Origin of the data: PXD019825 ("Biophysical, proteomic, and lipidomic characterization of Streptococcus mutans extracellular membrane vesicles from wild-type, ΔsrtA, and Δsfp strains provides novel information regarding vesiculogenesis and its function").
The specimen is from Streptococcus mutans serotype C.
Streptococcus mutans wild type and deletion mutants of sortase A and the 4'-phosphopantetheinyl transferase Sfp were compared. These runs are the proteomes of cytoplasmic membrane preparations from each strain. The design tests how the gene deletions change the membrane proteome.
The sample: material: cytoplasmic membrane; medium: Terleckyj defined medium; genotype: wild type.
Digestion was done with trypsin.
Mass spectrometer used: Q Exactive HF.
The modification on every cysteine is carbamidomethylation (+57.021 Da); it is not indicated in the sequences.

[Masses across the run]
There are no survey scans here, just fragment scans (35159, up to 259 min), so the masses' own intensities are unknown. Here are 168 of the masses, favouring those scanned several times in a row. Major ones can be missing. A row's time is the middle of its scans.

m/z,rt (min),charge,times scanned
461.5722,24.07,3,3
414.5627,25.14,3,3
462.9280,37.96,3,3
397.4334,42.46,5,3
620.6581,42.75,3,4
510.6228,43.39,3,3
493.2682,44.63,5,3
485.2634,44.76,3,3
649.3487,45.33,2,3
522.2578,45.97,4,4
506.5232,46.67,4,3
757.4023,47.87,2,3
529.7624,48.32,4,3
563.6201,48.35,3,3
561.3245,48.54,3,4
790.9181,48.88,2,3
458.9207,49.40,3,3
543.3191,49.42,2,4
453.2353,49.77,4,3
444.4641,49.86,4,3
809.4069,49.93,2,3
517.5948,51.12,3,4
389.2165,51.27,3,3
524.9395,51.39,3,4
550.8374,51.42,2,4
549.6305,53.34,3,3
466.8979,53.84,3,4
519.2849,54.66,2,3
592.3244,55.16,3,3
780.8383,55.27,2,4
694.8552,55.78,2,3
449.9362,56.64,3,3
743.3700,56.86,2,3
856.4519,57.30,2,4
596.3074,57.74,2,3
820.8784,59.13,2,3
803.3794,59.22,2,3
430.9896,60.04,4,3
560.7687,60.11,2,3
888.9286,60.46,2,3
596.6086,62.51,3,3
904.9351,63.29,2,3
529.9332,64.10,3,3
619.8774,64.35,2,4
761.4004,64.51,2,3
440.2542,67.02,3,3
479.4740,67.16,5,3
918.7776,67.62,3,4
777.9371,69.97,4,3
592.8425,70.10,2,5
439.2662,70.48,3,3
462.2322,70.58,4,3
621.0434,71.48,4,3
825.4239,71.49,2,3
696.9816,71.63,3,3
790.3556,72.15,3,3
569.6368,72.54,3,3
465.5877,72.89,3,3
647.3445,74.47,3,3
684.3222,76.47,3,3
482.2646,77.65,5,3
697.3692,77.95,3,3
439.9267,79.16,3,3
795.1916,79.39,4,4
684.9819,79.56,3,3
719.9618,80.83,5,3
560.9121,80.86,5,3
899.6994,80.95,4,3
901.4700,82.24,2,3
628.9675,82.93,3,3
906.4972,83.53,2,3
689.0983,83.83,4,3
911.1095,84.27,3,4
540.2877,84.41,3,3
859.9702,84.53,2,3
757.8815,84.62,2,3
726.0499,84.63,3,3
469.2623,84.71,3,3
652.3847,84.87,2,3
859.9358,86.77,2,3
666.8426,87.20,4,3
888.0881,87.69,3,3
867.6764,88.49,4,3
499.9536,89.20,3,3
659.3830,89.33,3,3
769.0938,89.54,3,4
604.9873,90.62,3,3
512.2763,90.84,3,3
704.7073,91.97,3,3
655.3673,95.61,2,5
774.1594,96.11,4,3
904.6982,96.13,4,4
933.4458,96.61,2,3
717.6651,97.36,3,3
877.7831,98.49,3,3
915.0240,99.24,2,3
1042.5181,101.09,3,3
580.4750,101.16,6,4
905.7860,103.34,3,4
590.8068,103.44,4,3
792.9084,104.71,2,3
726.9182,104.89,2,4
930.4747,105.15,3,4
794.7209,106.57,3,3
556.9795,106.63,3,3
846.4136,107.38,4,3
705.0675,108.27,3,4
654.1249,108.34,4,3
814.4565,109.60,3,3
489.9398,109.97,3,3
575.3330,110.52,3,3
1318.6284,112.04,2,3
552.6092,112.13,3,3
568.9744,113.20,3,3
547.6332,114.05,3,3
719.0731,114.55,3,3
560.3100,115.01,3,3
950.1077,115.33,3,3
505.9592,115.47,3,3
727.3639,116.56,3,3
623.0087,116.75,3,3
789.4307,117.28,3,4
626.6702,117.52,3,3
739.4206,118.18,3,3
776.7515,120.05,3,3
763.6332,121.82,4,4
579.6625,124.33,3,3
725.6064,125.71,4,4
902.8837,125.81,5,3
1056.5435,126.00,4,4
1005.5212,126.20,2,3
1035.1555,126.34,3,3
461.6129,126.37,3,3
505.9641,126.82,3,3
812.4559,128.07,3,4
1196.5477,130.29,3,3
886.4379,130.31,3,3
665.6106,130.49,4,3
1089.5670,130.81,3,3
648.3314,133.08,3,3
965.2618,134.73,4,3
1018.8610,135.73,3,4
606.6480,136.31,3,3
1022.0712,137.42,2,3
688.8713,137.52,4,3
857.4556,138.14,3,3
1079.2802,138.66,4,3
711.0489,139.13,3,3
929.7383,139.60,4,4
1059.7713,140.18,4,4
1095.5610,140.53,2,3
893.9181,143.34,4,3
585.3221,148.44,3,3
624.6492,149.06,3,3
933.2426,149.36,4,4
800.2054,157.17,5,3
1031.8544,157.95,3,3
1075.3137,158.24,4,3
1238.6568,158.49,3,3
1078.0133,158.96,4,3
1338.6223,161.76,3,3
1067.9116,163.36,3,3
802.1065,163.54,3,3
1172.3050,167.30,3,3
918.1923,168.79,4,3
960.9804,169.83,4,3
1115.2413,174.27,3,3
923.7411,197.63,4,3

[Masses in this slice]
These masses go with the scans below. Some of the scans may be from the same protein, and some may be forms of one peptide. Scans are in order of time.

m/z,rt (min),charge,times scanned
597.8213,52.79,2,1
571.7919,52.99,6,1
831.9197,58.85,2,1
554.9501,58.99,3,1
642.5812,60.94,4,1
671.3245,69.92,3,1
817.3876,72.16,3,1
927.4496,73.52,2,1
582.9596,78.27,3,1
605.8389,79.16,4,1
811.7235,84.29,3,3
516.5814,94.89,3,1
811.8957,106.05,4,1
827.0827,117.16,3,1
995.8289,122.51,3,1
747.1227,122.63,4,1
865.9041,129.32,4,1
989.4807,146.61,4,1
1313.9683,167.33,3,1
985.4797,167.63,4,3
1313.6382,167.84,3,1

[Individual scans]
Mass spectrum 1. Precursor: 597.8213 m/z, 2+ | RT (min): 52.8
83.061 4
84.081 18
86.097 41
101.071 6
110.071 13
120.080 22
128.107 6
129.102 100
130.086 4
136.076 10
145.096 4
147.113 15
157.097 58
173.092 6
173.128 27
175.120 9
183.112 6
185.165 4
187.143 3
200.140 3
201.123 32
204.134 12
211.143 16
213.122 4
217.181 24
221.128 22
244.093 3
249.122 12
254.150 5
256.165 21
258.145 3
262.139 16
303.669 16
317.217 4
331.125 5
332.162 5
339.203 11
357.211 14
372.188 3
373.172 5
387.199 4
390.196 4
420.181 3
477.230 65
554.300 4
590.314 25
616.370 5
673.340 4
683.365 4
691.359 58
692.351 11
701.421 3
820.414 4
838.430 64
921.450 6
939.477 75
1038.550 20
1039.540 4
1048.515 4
Sequence: GVVTFTISQDK
Match confidence: firm
Source protein: Trigger factor (tig, Q8CWZ6)
Ion assignments: imm K-NH3 = 84.08 | imm L/I = 86.10 | imm Q = 101.07 | imm F = 120.08 | a(2) = 129.10 | y(1)-NH3 = 130.09 | y(1) = 147.11 | b(2) = 157.10 | internal-VT-CO = 173.13 | internal-VT-H2O = 183.11 | internal-VT = 201.12 | internal-TF-CO = 221.13 | internal-QD = 244.09 | internal-TF = 249.12 | b(3) = 256.17 | y(2) = 262.14 | internal-SQD = 331.13 | b(4)-H2O = 339.20 | b(4) = 357.21 | y(3)-H2O = 372.19 | y(3)-NH3 = 373.17 | y(3) = 390.20 | y(4) = 477.23 | y(5) = 590.31 | y(6) = 691.36 | y(7)-H2O = 820.41 | y(7) = 838.43 | y(8) = 939.48 | y(9) = 1038.55

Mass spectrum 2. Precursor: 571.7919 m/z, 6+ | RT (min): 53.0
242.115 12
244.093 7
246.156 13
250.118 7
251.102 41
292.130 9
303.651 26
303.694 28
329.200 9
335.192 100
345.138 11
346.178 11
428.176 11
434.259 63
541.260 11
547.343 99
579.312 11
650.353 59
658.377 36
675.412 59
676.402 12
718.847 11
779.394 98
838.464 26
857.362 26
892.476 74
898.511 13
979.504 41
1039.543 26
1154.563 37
Sequence: no reliable match
Some peaks fit a peptide that may have been co-isolated: GEGTTIDGGSYQLVTSK, 3+, precursor 571.62. Ions: b(3) = 244.09 | y(3) = 335.19 | b(4) = 345.14 | y(4) = 434.26 | y(5) = 547.34 | y(7) = 838.46 | y(10) = 1039.54 | y(11) = 1154.56

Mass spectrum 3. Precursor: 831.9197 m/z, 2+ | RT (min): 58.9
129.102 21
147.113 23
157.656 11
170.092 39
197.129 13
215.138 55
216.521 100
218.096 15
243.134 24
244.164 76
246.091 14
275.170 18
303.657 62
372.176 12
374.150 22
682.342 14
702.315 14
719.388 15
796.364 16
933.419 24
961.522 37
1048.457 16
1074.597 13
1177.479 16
Sequence: NMQTNIEISSSTIPK
Match confidence: firm
Source protein: Biofilm regulatory protein A (brpA, Q8DVR0)
Ion assignments: y(1)-H2O = 129.10 | y(1) = 147.11 | a(2) = 218.10 | y(2) = 244.16 | b(2) = 246.09 | b(3) = 374.15 | b(6) = 702.32 | y(7) = 719.39 | y(9) = 961.52 | y(10) = 1074.60
Probable second peptide in the scan: EIELEDHFENMGAK, 2+, precursor 831.38. Ions: b(2) = 243.13 | y(3) = 275.17 | b(3) = 372.18 | y(7) = 796.36 | y(8) = 933.42 | y(9) = 1048.46

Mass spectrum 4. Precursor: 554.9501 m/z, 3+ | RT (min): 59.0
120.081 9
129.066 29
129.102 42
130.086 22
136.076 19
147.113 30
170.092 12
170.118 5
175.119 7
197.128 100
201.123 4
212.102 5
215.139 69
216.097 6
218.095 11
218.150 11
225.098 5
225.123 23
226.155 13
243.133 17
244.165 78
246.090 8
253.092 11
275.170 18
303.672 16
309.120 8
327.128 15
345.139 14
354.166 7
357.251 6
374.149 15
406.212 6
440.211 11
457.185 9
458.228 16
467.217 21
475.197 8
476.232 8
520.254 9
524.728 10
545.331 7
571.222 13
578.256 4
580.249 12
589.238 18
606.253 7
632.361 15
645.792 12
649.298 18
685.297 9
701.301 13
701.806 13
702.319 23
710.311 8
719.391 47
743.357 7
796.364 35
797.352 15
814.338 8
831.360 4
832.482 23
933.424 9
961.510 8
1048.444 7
The same neutral mass as scan 3, in a different charge state and at about the same time. The peaks in common include scan 3's b(2), b(3), b(6), y(1), y(2), y(7) and y(9).
Sequence: NMQTNIEISSSTIPK
Match confidence: firm
Source protein: Biofilm regulatory protein A (brpA, Q8DVR0)
Ion assignments: y(1)-H2O = 129.10 | y(1)-NH3 = 130.09 | y(1) = 147.11 | a(2) = 218.10 | y(2)-H2O = 226.16 | y(2) = 244.17 | b(2) = 246.09 | y(3) = 357.25 | b(3) = 374.15 | b(4)-H2O = 457.19 | b(4) = 475.20 | y(5) = 545.33 | b(5)-H2O = 571.22 | b(5) = 589.24 | y(6) = 632.36 | b(6)-NH3 = 685.30 | b(6) = 702.32 | y(7) = 719.39 | b(7)-NH3 = 814.34 | b(7) = 831.36 | y(8) = 832.48 | y(9) = 961.51
Probable second peptide in the scan: EIELEDHFENMGAK, 3+, precursor 554.59. Ions: y(2) = 218.15 | b(2) = 243.13 | y(3) = 275.17 | y(4) = 406.21 | y(5) = 520.25 | y(6) = 649.30 | y(7) = 796.36 | y(8) = 933.42 | y(9) = 1048.44

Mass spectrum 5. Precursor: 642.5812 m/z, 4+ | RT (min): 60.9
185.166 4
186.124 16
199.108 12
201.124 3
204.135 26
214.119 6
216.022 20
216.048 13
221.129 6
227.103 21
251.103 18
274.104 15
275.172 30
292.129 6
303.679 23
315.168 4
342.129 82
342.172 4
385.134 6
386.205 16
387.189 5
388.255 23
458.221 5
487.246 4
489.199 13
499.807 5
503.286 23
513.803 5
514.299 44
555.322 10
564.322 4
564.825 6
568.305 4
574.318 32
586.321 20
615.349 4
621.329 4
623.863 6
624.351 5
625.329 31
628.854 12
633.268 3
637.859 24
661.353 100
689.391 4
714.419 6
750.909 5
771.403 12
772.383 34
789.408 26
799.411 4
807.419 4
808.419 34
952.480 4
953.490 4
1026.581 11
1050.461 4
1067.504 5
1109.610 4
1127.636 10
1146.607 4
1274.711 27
Sequence: KAGETVKVNVTFPEDYQSADLAGK
Match confidence: firm
Source protein: Trigger factor (tig, Q8CWZ6)
Ion assignments: y(2)-H2O = 186.12 | internal-PE-CO = 199.11 | internal-TV = 201.12 | y(2) = 204.14 | internal-VN = 214.12 | internal-PE = 227.10 | internal-SAD = 274.10 | y(3) = 275.17 | internal-YQ = 292.13 | internal-NVT = 315.17 | internal-PED = 342.13 | b(4) = 386.21 | internal-GETV = 387.19 | y(4) = 388.26 | b(5) = 487.25 | internal-FPED = 489.20 | y(5) = 503.29 | b(10) 2+ = 513.80 | b(11)-H2O 2+ = 555.32 | b(11) 2+ = 564.32 | b(6)-H2O = 568.31 | y(6) = 574.32 | b(6) = 586.32 | b(12)-H2O 2+ = 628.85 | b(12) 2+ = 637.86 | y(7) = 661.35 | b(7) = 714.42 | b(14) 2+ = 750.91 | y(8)-H2O = 771.40 | y(8)-NH3 = 772.38 | y(8) = 789.41 | b(15)-H2O 2+ = 799.41 | b(15) 2+ = 808.42 | y(9) = 952.48 | y(9) M+1 = 953.49 | b(10) = 1026.58 | y(10)-NH3 = 1050.46 | y(10) = 1067.50 | b(11)-H2O = 1109.61 | b(11) = 1127.64 | b(12) = 1274.71

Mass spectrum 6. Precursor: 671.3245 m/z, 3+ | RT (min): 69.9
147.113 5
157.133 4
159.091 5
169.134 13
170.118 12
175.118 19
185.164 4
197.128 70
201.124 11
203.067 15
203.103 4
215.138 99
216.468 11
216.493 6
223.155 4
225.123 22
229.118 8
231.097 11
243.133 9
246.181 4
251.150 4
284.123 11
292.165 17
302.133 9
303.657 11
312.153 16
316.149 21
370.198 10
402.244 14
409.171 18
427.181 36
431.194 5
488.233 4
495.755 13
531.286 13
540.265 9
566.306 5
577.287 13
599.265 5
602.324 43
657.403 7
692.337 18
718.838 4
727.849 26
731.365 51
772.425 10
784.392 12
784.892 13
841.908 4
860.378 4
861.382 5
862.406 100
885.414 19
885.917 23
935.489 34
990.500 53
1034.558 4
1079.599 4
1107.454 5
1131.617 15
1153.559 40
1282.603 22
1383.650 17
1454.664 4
Sequence: EISDLATEYKMEAEQVR
Match confidence: firm
Source protein: Trigger factor (tig, Q8CWZ6)
Ion assignments: y(1) = 175.12 | internal-IS = 201.12 | internal-SD = 203.07 | internal-TE-CO = 203.10 | a(2) = 215.14 | b(2)-H2O = 225.12 | internal-DL = 229.12 | internal-TE = 231.10 | b(2) = 243.13 | internal-ATE-H2O = 284.12 | internal-YK = 292.17 | internal-ATE = 302.13 | b(3)-H2O = 312.15 | internal-ISD = 316.15 | y(3) = 402.24 | b(4)-H2O = 427.18 | y(8) 2+ = 495.76 | y(4) = 531.29 | b(5)-H2O = 540.27 | y(9) 2+ = 577.29 | y(5) = 602.32 | y(11) 2+ = 692.34 | y(12)-H2O 2+ = 718.84 | y(12) 2+ = 727.85 | y(6) = 731.37 | y(13) 2+ = 784.39 | y(13) 2+ M+1 = 784.89 | y(14) 2+ = 841.91 | b(15)-NH3 2+ = 861.38 | y(7) = 862.41 | y(15) 2+ = 885.41 | y(15) 2+ M+1 = 885.92 | y(8) = 990.50 | y(9) = 1153.56 | y(10) = 1282.60 | y(11) = 1383.65

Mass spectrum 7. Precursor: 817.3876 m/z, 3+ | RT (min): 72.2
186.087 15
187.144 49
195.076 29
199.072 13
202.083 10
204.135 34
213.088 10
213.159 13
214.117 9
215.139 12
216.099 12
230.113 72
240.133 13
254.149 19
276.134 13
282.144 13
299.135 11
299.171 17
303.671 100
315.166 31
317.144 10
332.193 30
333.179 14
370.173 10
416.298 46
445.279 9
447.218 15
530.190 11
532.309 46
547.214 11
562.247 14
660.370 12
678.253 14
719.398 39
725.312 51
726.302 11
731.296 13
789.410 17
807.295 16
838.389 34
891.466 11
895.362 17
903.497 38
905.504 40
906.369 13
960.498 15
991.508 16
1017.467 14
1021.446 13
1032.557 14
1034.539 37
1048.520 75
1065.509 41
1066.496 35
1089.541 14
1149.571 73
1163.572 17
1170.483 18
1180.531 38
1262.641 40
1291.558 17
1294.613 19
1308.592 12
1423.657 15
Sequence: QGISSEM[Oxidation]YFQLTGTTEEDLRK as its M+1 isotope
Match confidence: good
Source protein: Trigger factor (tig, Q8CWZ6)
Ion assignments: b(2) = 186.09 | b(3)-NH3 = 282.14 | b(3) = 299.17 | y(3) = 416.30 | y(5) = 660.37 | b(7)-H2O = 731.30 | y(6) = 789.41 | b(8)-NH3 = 895.36 | y(8) = 991.51 | y(9) = 1048.52 | y(10) = 1149.57 | b(10)-NH3 = 1170.48 | y(11) = 1262.64

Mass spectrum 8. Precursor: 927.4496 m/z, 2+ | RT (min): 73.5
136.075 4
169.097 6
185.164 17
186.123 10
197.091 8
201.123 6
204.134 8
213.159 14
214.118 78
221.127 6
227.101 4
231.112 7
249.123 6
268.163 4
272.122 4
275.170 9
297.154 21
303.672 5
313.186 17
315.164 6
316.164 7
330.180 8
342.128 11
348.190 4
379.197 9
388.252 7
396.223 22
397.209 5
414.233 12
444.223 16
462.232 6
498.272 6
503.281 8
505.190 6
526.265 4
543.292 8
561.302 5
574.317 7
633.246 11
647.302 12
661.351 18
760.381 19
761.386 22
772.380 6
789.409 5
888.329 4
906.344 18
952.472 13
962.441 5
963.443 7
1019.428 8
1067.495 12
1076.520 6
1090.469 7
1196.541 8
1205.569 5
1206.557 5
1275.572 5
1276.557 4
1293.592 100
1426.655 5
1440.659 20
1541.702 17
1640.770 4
Compared with scan 5, the neutral mass is about 713.41 Da lighter. The peaks in common include that scan's y(3), y(4), y(5), y(6), y(7), y(8), y(9) and y(10). Moved by the same mass: that scan's b(11) to 414.23 (b(4) here), b(12) to 561.30 (b(5) here).
Sequence: VNVTFPEDYQSADLAGK
Match confidence: firm
Source protein: Trigger factor (tig, Q8CWZ6)
Ion assignments: imm Y = 136.08 | a(2) = 186.12 | b(2)-NH3 = 197.09 | internal-VT = 201.12 | y(2) = 204.13 | b(2) = 214.12 | internal-TF-CO = 221.13 | internal-PE = 227.10 | internal-TF-H2O = 231.11 | internal-TF = 249.12 | y(3) = 275.17 | internal-NVT-H2O = 297.15 | b(3) = 313.19 | internal-NVT = 315.16 | internal-VTF-H2O = 330.18 | internal-PED = 342.13 | internal-VTF = 348.19 | y(4) = 388.25 | b(4)-H2O = 396.22 | b(4)-NH3 = 397.21 | b(4) = 414.23 | internal-NVTF = 462.23 | y(5) = 503.28 | internal-PEDY = 505.19 | b(5)-H2O = 543.29 | b(5) = 561.30 | y(6) = 574.32 | internal-PEDYQ = 633.25 | y(12) 2+ = 647.30 | y(7) = 661.35 | y(8)-NH3 = 772.38 | y(8) = 789.41 | y(9) = 952.47 | y(10) = 1067.50 | y(11) = 1196.54 | y(12)-H2O = 1275.57 | y(12)-NH3 = 1276.56 | y(12) = 1293.59 | y(13) = 1440.66 | y(14) = 1541.70 | y(15) = 1640.77

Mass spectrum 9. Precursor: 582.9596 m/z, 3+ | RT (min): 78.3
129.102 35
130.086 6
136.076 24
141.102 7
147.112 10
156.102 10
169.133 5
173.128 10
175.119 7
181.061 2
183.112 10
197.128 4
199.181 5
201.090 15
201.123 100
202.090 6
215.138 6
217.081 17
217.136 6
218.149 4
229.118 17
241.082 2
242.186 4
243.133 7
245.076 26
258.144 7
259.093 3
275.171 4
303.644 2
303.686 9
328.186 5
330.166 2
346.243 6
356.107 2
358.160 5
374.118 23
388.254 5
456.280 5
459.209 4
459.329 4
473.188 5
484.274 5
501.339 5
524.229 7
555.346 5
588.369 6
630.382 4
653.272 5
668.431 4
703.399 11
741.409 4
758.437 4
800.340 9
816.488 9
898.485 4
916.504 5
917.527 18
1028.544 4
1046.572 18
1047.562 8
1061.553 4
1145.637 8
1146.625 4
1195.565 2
Sequence: DIDEEVETLDELKAK
Match confidence: firm
Source protein: Trigger factor (tig, Q8CWZ6)
Ion assignments: y(1)-H2O = 129.10 | y(1)-NH3 = 130.09 | y(1) = 147.11 | a(2) = 201.12 | y(2) = 218.15 | b(2) = 229.12 | internal-VET = 330.17 | y(3) = 346.24 | internal-DEE-H2O = 356.11 | internal-IDE = 358.16 | internal-DEE = 374.12 | internal-EVET = 459.21 | y(4) = 459.33 | b(4) = 473.19 | y(5) = 588.37 | y(6) = 703.40 | y(7) = 816.49 | y(8) = 917.53 | y(9) = 1046.57 | y(10) = 1145.64
Probable second peptide in the scan: VKLDVIYGTQELLQK, 3+, precursor 583.01. Ions: y(2) = 275.17 | y(3) = 388.25 | b(4) = 456.28 | y(4) = 501.34 | b(5) = 555.35 | y(5) = 630.38 | b(6) = 668.43 | y(6) = 758.44 | y(8) = 916.50

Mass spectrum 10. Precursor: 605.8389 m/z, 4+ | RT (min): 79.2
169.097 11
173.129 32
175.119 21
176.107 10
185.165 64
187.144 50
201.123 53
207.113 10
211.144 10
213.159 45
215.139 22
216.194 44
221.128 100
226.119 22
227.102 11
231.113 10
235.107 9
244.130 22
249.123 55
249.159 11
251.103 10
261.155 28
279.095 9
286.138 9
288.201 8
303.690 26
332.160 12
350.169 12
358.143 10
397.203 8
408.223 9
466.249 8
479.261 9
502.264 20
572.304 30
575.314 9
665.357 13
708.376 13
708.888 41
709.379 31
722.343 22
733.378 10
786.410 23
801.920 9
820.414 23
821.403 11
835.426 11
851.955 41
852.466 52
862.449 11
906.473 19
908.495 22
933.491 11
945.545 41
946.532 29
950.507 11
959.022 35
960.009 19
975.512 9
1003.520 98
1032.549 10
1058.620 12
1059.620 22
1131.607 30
Sequence: GVVTFTISQDKIKPALDQAFNK
Match confidence: good
Source protein: Trigger factor (tig, Q8CWZ6)
Ion assignments: y(2)-NH3 = 244.13 | y(2) = 261.16 | internal-TFT-H2O = 332.16 | internal-TFT = 350.17 | internal-PALD = 397.20 | y(3) = 408.22 | y(4) = 479.26 | y(9) 2+ = 502.26 | y(6) = 722.34 | y(7) = 835.43 | y(15) 2+ = 851.96 | y(8) = 906.47 | y(16) 2+ = 908.50 | b(9) = 933.49 | y(17)-NH3 2+ = 950.51 | y(17) 2+ = 959.02 | y(9) = 1003.52 | y(18) 2+ = 1032.55 | y(10) = 1131.61

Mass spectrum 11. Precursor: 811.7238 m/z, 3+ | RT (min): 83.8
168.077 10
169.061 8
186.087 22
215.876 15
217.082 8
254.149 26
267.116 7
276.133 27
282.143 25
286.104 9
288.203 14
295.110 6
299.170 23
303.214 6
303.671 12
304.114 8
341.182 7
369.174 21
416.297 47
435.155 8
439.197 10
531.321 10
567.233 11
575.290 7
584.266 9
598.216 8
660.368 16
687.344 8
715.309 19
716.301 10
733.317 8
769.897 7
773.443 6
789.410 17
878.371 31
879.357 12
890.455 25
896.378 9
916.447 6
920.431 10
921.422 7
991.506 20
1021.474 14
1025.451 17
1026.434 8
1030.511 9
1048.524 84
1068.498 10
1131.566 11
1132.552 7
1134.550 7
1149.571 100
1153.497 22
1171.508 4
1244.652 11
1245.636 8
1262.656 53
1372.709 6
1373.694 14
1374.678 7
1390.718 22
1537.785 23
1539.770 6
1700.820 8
Sequence: QGISSEMYFQLTGTTEEDLRK
Match confidence: firm
Source protein: Trigger factor (tig, Q8CWZ6)
Ion assignments: b(2)-H2O = 168.08 | b(2)-NH3 = 169.06 | b(2) = 186.09 | internal-SE = 217.08 | internal-MY-CO = 267.12 | internal-FQ = 276.13 | b(3)-NH3 = 282.14 | internal-SSE-H2O = 286.10 | internal-MY = 295.11 | b(3) = 299.17 | y(2) = 303.21 | internal-SSE = 304.11 | b(4)-NH3 = 369.17 | y(3) = 416.30 | internal-SSEM = 435.16 | internal-YFQ = 439.20 | y(4) = 531.32 | y(10) 2+ = 575.29 | b(6)-H2O = 584.27 | y(5) = 660.37 | y(12)-NH3 2+ = 687.34 | b(7)-H2O = 715.31 | b(7) = 733.32 | y(6) = 789.41 | b(8)-H2O = 878.37 | b(8)-NH3 = 879.36 | y(7) = 890.46 | b(8) = 896.38 | y(15) 2+ = 916.45 | y(8) = 991.51 | y(9)-H2O = 1030.51 | y(9) = 1048.52 | y(10)-H2O = 1131.57 | y(10)-NH3 = 1132.55 | y(10) = 1149.57 | b(10)-H2O = 1153.50 | b(10) = 1171.51 | y(11)-H2O = 1244.65 | y(11)-NH3 = 1245.64 | y(11) = 1262.66 | y(12)-H2O = 1372.71 | y(12)-NH3 = 1373.69 | y(12) = 1390.72 | y(13) = 1537.79

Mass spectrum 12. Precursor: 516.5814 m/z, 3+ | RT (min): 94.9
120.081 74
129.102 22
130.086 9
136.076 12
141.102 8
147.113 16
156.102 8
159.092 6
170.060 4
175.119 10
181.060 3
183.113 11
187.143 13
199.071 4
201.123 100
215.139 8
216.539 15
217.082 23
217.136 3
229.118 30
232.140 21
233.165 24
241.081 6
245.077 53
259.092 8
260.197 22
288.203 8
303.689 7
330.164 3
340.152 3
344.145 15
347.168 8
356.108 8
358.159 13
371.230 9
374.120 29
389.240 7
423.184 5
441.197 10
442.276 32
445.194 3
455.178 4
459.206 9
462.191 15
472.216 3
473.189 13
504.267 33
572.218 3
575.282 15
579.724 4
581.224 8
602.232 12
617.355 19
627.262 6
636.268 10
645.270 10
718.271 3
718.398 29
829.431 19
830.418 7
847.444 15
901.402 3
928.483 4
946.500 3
Compared with scan 9, this peptide measures about 199.13 Da lighter. Recurring here: that scan's b(2), b(4) and y(1). Moved by the same mass: scan 9's y(4) to 260.20 (y(2) here), y(5) to 389.24 (y(3) here), y(6) to 504.27 (y(4) here), y(7) to 617.36 (y(5) here), y(8) to 718.40 (y(6) here).
Sequence: DIDEEVETLDELK
Match confidence: firm
Source protein: Trigger factor (tig, Q8CWZ6)
Ion assignments: y(1)-H2O = 129.10 | y(1)-NH3 = 130.09 | y(1) = 147.11 | a(2) = 201.12 | b(2) = 229.12 | y(2) = 260.20 | internal-VET = 330.16 | internal-IDE-H2O = 340.15 | b(3) = 344.15 | internal-DEE-H2O = 356.11 | internal-IDE = 358.16 | y(3)-H2O = 371.23 | internal-DEE = 374.12 | y(3) = 389.24 | a(4) = 445.19 | b(4)-H2O = 455.18 | internal-EVET = 459.21 | b(4) = 473.19 | y(4) = 504.27 | b(5) = 602.23 | y(5) = 617.36 | y(6) = 718.40 | y(7)-H2O = 829.43 | y(7)-NH3 = 830.42 | y(7) = 847.44

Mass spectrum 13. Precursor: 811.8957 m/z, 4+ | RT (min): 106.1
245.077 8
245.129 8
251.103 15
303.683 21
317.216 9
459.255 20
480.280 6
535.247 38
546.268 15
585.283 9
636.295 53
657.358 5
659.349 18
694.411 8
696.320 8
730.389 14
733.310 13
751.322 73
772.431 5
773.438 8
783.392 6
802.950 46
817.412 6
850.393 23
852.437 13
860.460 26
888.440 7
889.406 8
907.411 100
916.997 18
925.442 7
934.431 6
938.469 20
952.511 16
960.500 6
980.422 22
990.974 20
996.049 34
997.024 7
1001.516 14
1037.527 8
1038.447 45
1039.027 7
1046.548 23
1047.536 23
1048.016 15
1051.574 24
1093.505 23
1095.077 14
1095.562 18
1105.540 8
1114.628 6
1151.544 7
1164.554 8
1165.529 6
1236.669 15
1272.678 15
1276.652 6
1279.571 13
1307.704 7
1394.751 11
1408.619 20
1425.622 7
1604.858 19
Sequence: DYGTGSGKDVIADEKPFSILLMGVDTGSSER
Match confidence: good
Source protein: Biofilm regulatory protein A (brpA, Q8DVR0)
Ion assignments: internal-DE = 245.08 | internal-PF = 245.13 | a(2) = 251.10 | y(5) = 535.25 | y(6) = 636.30 | y(7)-H2O = 733.31 | y(7) = 751.32 | y(8) = 850.39 | y(9)-H2O = 889.41 | y(9) = 907.41 | b(18)-H2O 2+ = 925.44 | b(18) 2+ = 934.43 | b(10) = 980.42 | b(19) 2+ = 990.97 | y(10) = 1038.45 | b(20)-NH3 2+ = 1039.03 | b(20) 2+ = 1047.54 | b(11) = 1093.51 | b(21)-H2O 2+ = 1095.08 | b(21)-NH3 2+ = 1095.56 | y(11) = 1151.54 | b(12) = 1164.55 | b(13) = 1279.57 | b(14) = 1408.62

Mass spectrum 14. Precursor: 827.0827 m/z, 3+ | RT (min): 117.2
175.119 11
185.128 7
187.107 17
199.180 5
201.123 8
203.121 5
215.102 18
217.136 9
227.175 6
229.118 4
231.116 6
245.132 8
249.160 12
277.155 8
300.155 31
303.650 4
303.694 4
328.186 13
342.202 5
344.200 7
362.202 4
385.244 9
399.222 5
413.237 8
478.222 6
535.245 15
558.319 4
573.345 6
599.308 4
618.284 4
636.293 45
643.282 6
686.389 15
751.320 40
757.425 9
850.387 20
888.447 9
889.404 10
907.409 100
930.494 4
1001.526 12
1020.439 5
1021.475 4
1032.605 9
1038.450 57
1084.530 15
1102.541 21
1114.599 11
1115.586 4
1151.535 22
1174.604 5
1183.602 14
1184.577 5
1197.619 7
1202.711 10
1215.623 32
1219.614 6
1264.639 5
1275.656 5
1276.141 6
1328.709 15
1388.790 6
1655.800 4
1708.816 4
Relative to scan 13, the neutral mass is about 765.33 Da lighter. Recurring here: scan 13's y(5), y(6), y(7), y(8), y(9), y(10) and y(11). Moved by the same mass: scan 13's b(11) to 328.19 (b(3) here), b(12) to 399.22 (b(4) here).
Sequence: DVIADEKPFSILLMGVDTGSSER
Match confidence: firm
Source protein: Biofilm regulatory protein A (brpA, Q8DVR0)
Ion assignments: y(1) = 175.12 | internal-IA = 185.13 | a(2) = 187.11 | internal-IL-CO = 199.18 | internal-SI = 201.12 | b(2) = 215.10 | internal-LM-CO = 217.14 | internal-IL = 227.18 | internal-LM = 245.13 | internal-IAD = 300.16 | b(3) = 328.19 | b(4) = 399.22 | y(4) = 478.22 | y(5) = 535.25 | b(11)-H2O 2+ = 599.31 | y(6)-H2O = 618.28 | y(6) = 636.29 | y(7) = 751.32 | y(8) = 850.39 | y(9)-H2O = 889.40 | y(9) = 907.41 | y(10)-H2O = 1020.44 | y(10) = 1038.45 | b(10)-H2O = 1084.53 | b(10) = 1102.54 | y(11) = 1151.54 | b(11)-H2O = 1197.62 | b(11) = 1215.62 | b(12) = 1328.71

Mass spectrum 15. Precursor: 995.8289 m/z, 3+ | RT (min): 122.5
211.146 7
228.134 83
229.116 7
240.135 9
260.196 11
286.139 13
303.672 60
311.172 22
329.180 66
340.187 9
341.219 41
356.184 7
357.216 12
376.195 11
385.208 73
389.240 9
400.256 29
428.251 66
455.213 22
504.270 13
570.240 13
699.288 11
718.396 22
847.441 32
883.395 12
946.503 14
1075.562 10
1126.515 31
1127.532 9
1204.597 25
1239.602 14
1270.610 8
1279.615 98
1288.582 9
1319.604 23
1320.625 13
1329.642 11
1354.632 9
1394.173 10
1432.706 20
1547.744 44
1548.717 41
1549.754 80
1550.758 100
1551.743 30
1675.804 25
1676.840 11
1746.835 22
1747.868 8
Compared with scan 12, this peptide measures about 1437.74 Da heavier. Shared peaks include scan 12's y(2), y(3), y(4), y(6) and y(7).
Sequence: AKEVPELDDELAKDIDEEVETLDELK
Match confidence: firm
Source protein: Trigger factor (tig, Q8CWZ6)
Ion assignments: internal-EV = 229.12 | y(2) = 260.20 | b(3)-H2O = 311.17 | b(3) = 329.18 | internal-PEL = 340.19 | y(3) = 389.24 | a(4) = 400.26 | b(4) = 428.25 | internal-EVPE = 455.21 | y(4) = 504.27 | internal-PELDD = 570.24 | y(6) = 718.40 | y(7) = 847.44 | y(8) = 946.50 | y(9) = 1075.56 | b(10) = 1126.52 | y(10) = 1204.60 | b(11) = 1239.60 | y(22)-H2O 2+ = 1270.61 | y(22) 2+ = 1279.62 | y(11) = 1319.60 | y(23)-NH3 2+ = 1320.63 | b(24)-H2O 2+ = 1354.63 | y(12) = 1432.71 | y(13) = 1547.74 | y(14) = 1675.80 | y(15) = 1746.84

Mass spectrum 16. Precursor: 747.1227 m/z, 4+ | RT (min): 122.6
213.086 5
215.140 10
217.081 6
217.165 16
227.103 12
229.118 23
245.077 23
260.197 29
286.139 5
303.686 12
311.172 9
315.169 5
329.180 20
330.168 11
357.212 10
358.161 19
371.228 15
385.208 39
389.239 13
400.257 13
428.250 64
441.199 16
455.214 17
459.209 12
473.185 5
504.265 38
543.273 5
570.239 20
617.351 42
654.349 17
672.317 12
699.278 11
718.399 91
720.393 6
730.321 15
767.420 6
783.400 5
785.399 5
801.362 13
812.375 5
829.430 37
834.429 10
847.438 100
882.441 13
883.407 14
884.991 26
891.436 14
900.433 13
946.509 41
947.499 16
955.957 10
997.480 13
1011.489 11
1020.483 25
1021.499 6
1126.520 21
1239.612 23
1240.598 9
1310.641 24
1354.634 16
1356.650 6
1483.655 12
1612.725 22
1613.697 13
The same neutral mass as scan 15, at another charge and at about the same time. Shared peaks include scan 15's b(10), b(11), y(2), y(3), y(4), y(6), y(7) and y(8).
Sequence: AKEVPELDDELAKDIDEEVETLDELK
Match confidence: firm
Source protein: Trigger factor (tig, Q8CWZ6)
Ion assignments: internal-TL = 215.14 | internal-DE-CO = 217.08 | internal-PE = 227.10 | internal-EV = 229.12 | internal-DE = 245.08 | y(2) = 260.20 | b(3)-H2O = 311.17 | b(3) = 329.18 | internal-KEV = 357.21 | internal-ELD = 358.16 | y(3)-H2O = 371.23 | y(3) = 389.24 | a(4) = 400.26 | b(4) = 428.25 | internal-EVPE = 455.21 | internal-EVET = 459.21 | internal-ELDD = 473.19 | y(4) = 504.27 | internal-PELDD = 570.24 | y(5) = 617.35 | b(6) = 654.35 | internal-PELDDE = 699.28 | y(6) = 718.40 | b(7) = 767.42 | y(7)-H2O = 829.43 | y(7) = 847.44 | b(8) = 882.44 | b(16) 2+ = 891.44 | y(8) = 946.51 | b(17) 2+ = 955.96 | b(9) = 997.48 | b(18)-H2O 2+ = 1011.49 | b(18) 2+ = 1020.48 | b(10) = 1126.52 | b(11) = 1239.61 | b(12) = 1310.64 | b(24)-H2O 2+ = 1354.63

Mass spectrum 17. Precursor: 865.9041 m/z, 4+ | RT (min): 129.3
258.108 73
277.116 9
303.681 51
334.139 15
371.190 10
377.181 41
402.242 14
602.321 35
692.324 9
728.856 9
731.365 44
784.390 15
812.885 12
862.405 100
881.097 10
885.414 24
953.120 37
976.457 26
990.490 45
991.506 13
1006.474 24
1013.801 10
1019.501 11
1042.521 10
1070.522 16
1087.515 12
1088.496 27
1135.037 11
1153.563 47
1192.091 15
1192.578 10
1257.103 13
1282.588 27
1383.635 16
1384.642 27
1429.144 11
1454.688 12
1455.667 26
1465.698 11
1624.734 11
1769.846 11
Compared with scan 6, the neutral mass is about 1448.64 Da heavier. The peaks in common include scan 6's y(7), y(8), y(9), y(10), y(11), y(11) 2+, y(13) 2+ and y(15) 2+.
Sequence: AEGFEATDEEIEKEISDLATEYKMEAEQVR
Match confidence: firm
Source protein: Trigger factor (tig, Q8CWZ6)
Ion assignments: b(3) = 258.11 | internal-FE = 277.12 | internal-EGF = 334.14 | y(3) = 402.24 | y(5) = 602.32 | y(11) 2+ = 692.32 | y(6) = 731.37 | y(13) 2+ = 784.39 | y(7) = 862.41 | y(15) 2+ = 885.41 | y(25) 3+ = 976.46 | y(8) = 990.49 | y(17) 2+ = 1006.47 | y(18) 2+ = 1070.52 | y(28) 3+ = 1087.52 | y(19) 2+ = 1135.04 | y(9) = 1153.56 | y(10) = 1282.59 | y(11) = 1383.64 | y(11) M+1 = 1384.64 | y(12) = 1454.69 | y(25)-NH3 2+ = 1455.67 | y(15) = 1769.85

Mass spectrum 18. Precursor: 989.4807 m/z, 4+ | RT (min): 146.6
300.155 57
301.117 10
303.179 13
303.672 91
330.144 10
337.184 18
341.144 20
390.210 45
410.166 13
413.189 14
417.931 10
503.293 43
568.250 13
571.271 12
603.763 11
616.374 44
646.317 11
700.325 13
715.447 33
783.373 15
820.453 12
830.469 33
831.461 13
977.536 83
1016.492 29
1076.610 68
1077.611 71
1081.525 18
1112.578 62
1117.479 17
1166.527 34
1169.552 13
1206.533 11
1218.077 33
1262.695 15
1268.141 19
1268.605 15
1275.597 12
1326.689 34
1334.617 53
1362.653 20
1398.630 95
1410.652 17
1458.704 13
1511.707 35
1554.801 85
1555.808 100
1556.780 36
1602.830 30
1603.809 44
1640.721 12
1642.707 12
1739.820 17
Sequence: ETAYNDAVEAAAIDLAVANAEIVELPEEM[Oxidation]IHDEVQR
Match confidence: tentative
Source protein: Trigger factor (tig, Q8CWZ6), if the peptide is right
Ion assignments: y(2) = 303.18 | y(5) = 646.32 | y(6) = 783.37 | b(11)-H2O = 1117.48 | b(12) = 1206.53 | y(11) = 1398.63 | y(12) = 1511.71 | y(14) = 1739.82
Probable second peptide in the scan: LFDQTGKEAGEVTLNDAIFGIEPNESVVFDVIISQR, 4+, precursor 988.51. Ions: y(3) = 390.21 | y(4) = 503.29 | y(5) = 616.37 | y(6) = 715.45 | y(7) = 830.47 | y(8) = 977.54 | y(9) = 1076.61

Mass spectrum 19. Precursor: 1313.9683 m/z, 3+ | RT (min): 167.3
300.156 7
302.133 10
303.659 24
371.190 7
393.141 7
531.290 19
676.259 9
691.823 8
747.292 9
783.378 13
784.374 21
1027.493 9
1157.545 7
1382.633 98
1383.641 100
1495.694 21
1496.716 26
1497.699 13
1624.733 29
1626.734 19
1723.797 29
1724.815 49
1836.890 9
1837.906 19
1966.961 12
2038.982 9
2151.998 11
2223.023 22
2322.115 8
Sequence: ETAYNDAVEAAAIDLAVAN[Deamidated]AEIVELPEEMIHDEVQR
Match confidence: tentative
Alternatives: ETAYNDAVEAAAIDLAVANAEIVELPEEMIHDEVQR as its M+1 isotope [speculative]
The 1 Da shift has two readings: isotope or deamidation.
Source protein: Trigger factor (tig, Q8CWZ6), if the peptide is right
Ion assignments under the best match: internal-AVE = 300.16 | b(3) = 302.13 | internal-AVEA = 371.19 | internal-YND = 393.14 | y(4) = 531.29 | b(6)-H2O = 676.26 | y(11) 2+ = 691.82 | b(7)-H2O = 747.29 | y(6) = 783.38 | y(8) = 1027.49 | y(11) = 1382.63 | y(11) M+1 = 1383.64 | y(12) = 1495.69 | y(13) = 1624.73 | y(14) = 1723.80 | y(15) = 1836.89 | y(18) = 2152.00 | y(19) = 2223.02 | y(20) = 2322.12

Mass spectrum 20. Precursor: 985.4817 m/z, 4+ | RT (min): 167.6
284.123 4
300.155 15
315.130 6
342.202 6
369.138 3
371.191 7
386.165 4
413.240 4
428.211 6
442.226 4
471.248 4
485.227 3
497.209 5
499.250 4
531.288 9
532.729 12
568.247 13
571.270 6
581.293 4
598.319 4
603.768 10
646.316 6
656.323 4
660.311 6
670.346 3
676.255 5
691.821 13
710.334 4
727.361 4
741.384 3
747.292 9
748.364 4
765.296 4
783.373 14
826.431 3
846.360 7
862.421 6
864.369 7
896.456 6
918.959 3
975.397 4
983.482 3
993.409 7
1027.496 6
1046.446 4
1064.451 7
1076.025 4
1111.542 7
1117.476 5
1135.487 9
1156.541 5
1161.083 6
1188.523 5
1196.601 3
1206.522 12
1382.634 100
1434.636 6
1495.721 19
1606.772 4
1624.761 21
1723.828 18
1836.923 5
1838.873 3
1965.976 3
Sequence: ETAYNDAVEAAAIDLAVANAEIVELPEEMIHDEVQR
Match confidence: firm
Source protein: Trigger factor (tig, Q8CWZ6)
Ion assignments: b(3)-H2O = 284.12 | internal-AVE = 300.16 | internal-NAE = 315.13 | internal-IDL = 342.20 | internal-AVEA = 371.19 | internal-ANAE = 386.17 | internal-AIDL = 413.24 | internal-NAEI = 428.21 | internal-EIVE = 471.25 | y(12) 3+ = 499.25 | y(4) = 531.29 | y(5) = 646.32 | b(6)-H2O = 676.26 | y(11) 2+ = 691.82 | b(7)-H2O = 747.29 | y(12) 2+ = 748.36 | b(7) = 765.30 | y(6) = 783.37 | b(8)-H2O = 846.36 | y(14) 2+ = 862.42 | b(8) = 864.37 | y(7) = 896.46 | y(15) 2+ = 918.96 | b(9)-H2O = 975.40 | y(16) 2+ = 983.48 | b(9) = 993.41 | y(8) = 1027.50 | b(10)-H2O = 1046.45 | b(10) = 1064.45 | y(18) 2+ = 1076.03 | y(19) 2+ = 1111.54 | b(11)-H2O = 1117.48 | b(11) = 1135.49 | y(9) = 1156.54 | y(20) 2+ = 1161.08 | b(12)-H2O = 1188.52 | y(21) 2+ = 1196.60 | b(12) = 1206.52 | y(11) = 1382.63 | b(14) = 1434.64 | y(12) = 1495.72 | y(13) = 1624.76 | y(14) = 1723.83 | y(15) = 1836.92 | y(16) = 1965.98

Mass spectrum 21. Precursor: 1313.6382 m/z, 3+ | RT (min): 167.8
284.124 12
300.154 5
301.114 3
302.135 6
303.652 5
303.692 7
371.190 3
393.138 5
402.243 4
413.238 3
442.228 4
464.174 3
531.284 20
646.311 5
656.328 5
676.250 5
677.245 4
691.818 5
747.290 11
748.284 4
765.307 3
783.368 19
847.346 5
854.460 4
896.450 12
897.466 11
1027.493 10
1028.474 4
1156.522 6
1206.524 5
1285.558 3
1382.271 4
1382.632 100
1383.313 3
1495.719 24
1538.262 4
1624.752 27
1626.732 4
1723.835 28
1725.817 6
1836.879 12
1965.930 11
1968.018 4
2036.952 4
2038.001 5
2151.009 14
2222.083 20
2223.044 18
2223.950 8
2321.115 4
The same neutral mass as scan 20, at another charge and at about the same time. The peaks in common include that scan's y(7), y(8), y(9), y(11), y(11) 2+, y(12), y(13) and y(14).
Sequence: ETAYNDAVEAAAIDLAVANAEIVELPEEMIHDEVQR
Match confidence: firm
Source protein: Trigger factor (tig, Q8CWZ6)
Ion assignments: b(3)-H2O = 284.12 | internal-AVE = 300.15 | internal-NDA = 301.11 | b(3) = 302.14 | internal-AVEA = 371.19 | internal-YND = 393.14 | y(3) = 402.24 | internal-AIDL = 413.24 | internal-AYND = 464.17 | y(4) = 531.28 | y(5) = 646.31 | b(6)-H2O = 676.25 | b(6)-NH3 = 677.25 | y(11) 2+ = 691.82 | b(7)-H2O = 747.29 | b(7)-NH3 = 748.28 | b(7) = 765.31 | y(6) = 783.37 | b(8)-NH3 = 847.35 | y(7) = 896.45 | y(8) = 1027.49 | y(9) = 1156.52 | b(12) = 1206.52 | y(10) = 1285.56 | y(11) = 1382.63 | y(12) = 1495.72 | y(28) 2+ = 1538.26 | y(13) = 1624.75 | y(14) = 1723.84 | y(15) = 1836.88 | y(16) = 1965.93 | y(17) = 2036.95 | y(18) = 2151.01 | y(19) = 2222.08 | y(20) = 2321.12

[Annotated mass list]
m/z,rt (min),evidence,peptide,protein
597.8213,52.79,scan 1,GVVTFTISQDK,tig
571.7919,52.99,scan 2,not assigned,-
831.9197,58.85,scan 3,NMQTNIEISSSTIPK,brpA
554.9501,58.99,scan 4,NMQTNIEISSSTIPK,brpA
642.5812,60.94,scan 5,KAGETVKVNVTFPEDYQSADLAGK,tig
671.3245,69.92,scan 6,EISDLATEYKMEAEQVR,tig
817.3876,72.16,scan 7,QGISSEM[Oxidation]YFQLTGTTEEDLRK as its M+1 isotope,tig
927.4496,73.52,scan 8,VNVTFPEDYQSADLAGK,tig
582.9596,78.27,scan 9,DIDEEVETLDELKAK,tig
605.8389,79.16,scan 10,GVVTFTISQDKIKPALDQAFNK,tig
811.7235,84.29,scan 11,QGISSEMYFQLTGTTEEDLRK,tig
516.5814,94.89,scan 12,DIDEEVETLDELK,tig
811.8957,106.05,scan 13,DYGTGSGKDVIADEKPFSILLMGVDTGSSER,brpA
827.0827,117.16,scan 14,DVIADEKPFSILLMGVDTGSSER,brpA
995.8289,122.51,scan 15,AKEVPELDDELAKDIDEEVETLDELK,tig
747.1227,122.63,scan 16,AKEVPELDDELAKDIDEEVETLDELK,tig
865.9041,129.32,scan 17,AEGFEATDEEIEKEISDLATEYKMEAEQVR,tig
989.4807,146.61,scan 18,ETAYNDAVEAAAIDLAVANAEIVELPEEM[Oxidation]IHDEVQR (uncertain),"tig, if the peptide is right"
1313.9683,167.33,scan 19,ETAYNDAVEAAAIDLAVAN[Deamidated]AEIVELPEEMIHDEVQR (uncertain),"tig, if the peptide is right"
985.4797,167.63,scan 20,ETAYNDAVEAAAIDLAVANAEIVELPEEMIHDEVQR,tig
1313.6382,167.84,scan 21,ETAYNDAVEAAAIDLAVANAEIVELPEEMIHDEVQR,tig

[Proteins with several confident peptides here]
- Scans 1, 5, 6, 7, 8, 9, 10, 11, 12, 15, 16, 17, 20 and 21: 11 peptides of Trigger factor (tig, Q8CWZ6). These scans cover residues 13-34, 208-231, 244-271, 281-316, 328-348 and 370-399 of its 427 residues. Scans 18 and 19 may belong here too.
- Scans 3, 4, 13 and 14: 3 peptides of Biofilm regulatory protein A (brpA, Q8DVR0). These scans cover residues 43-73 and 255-269 of its 406 residues.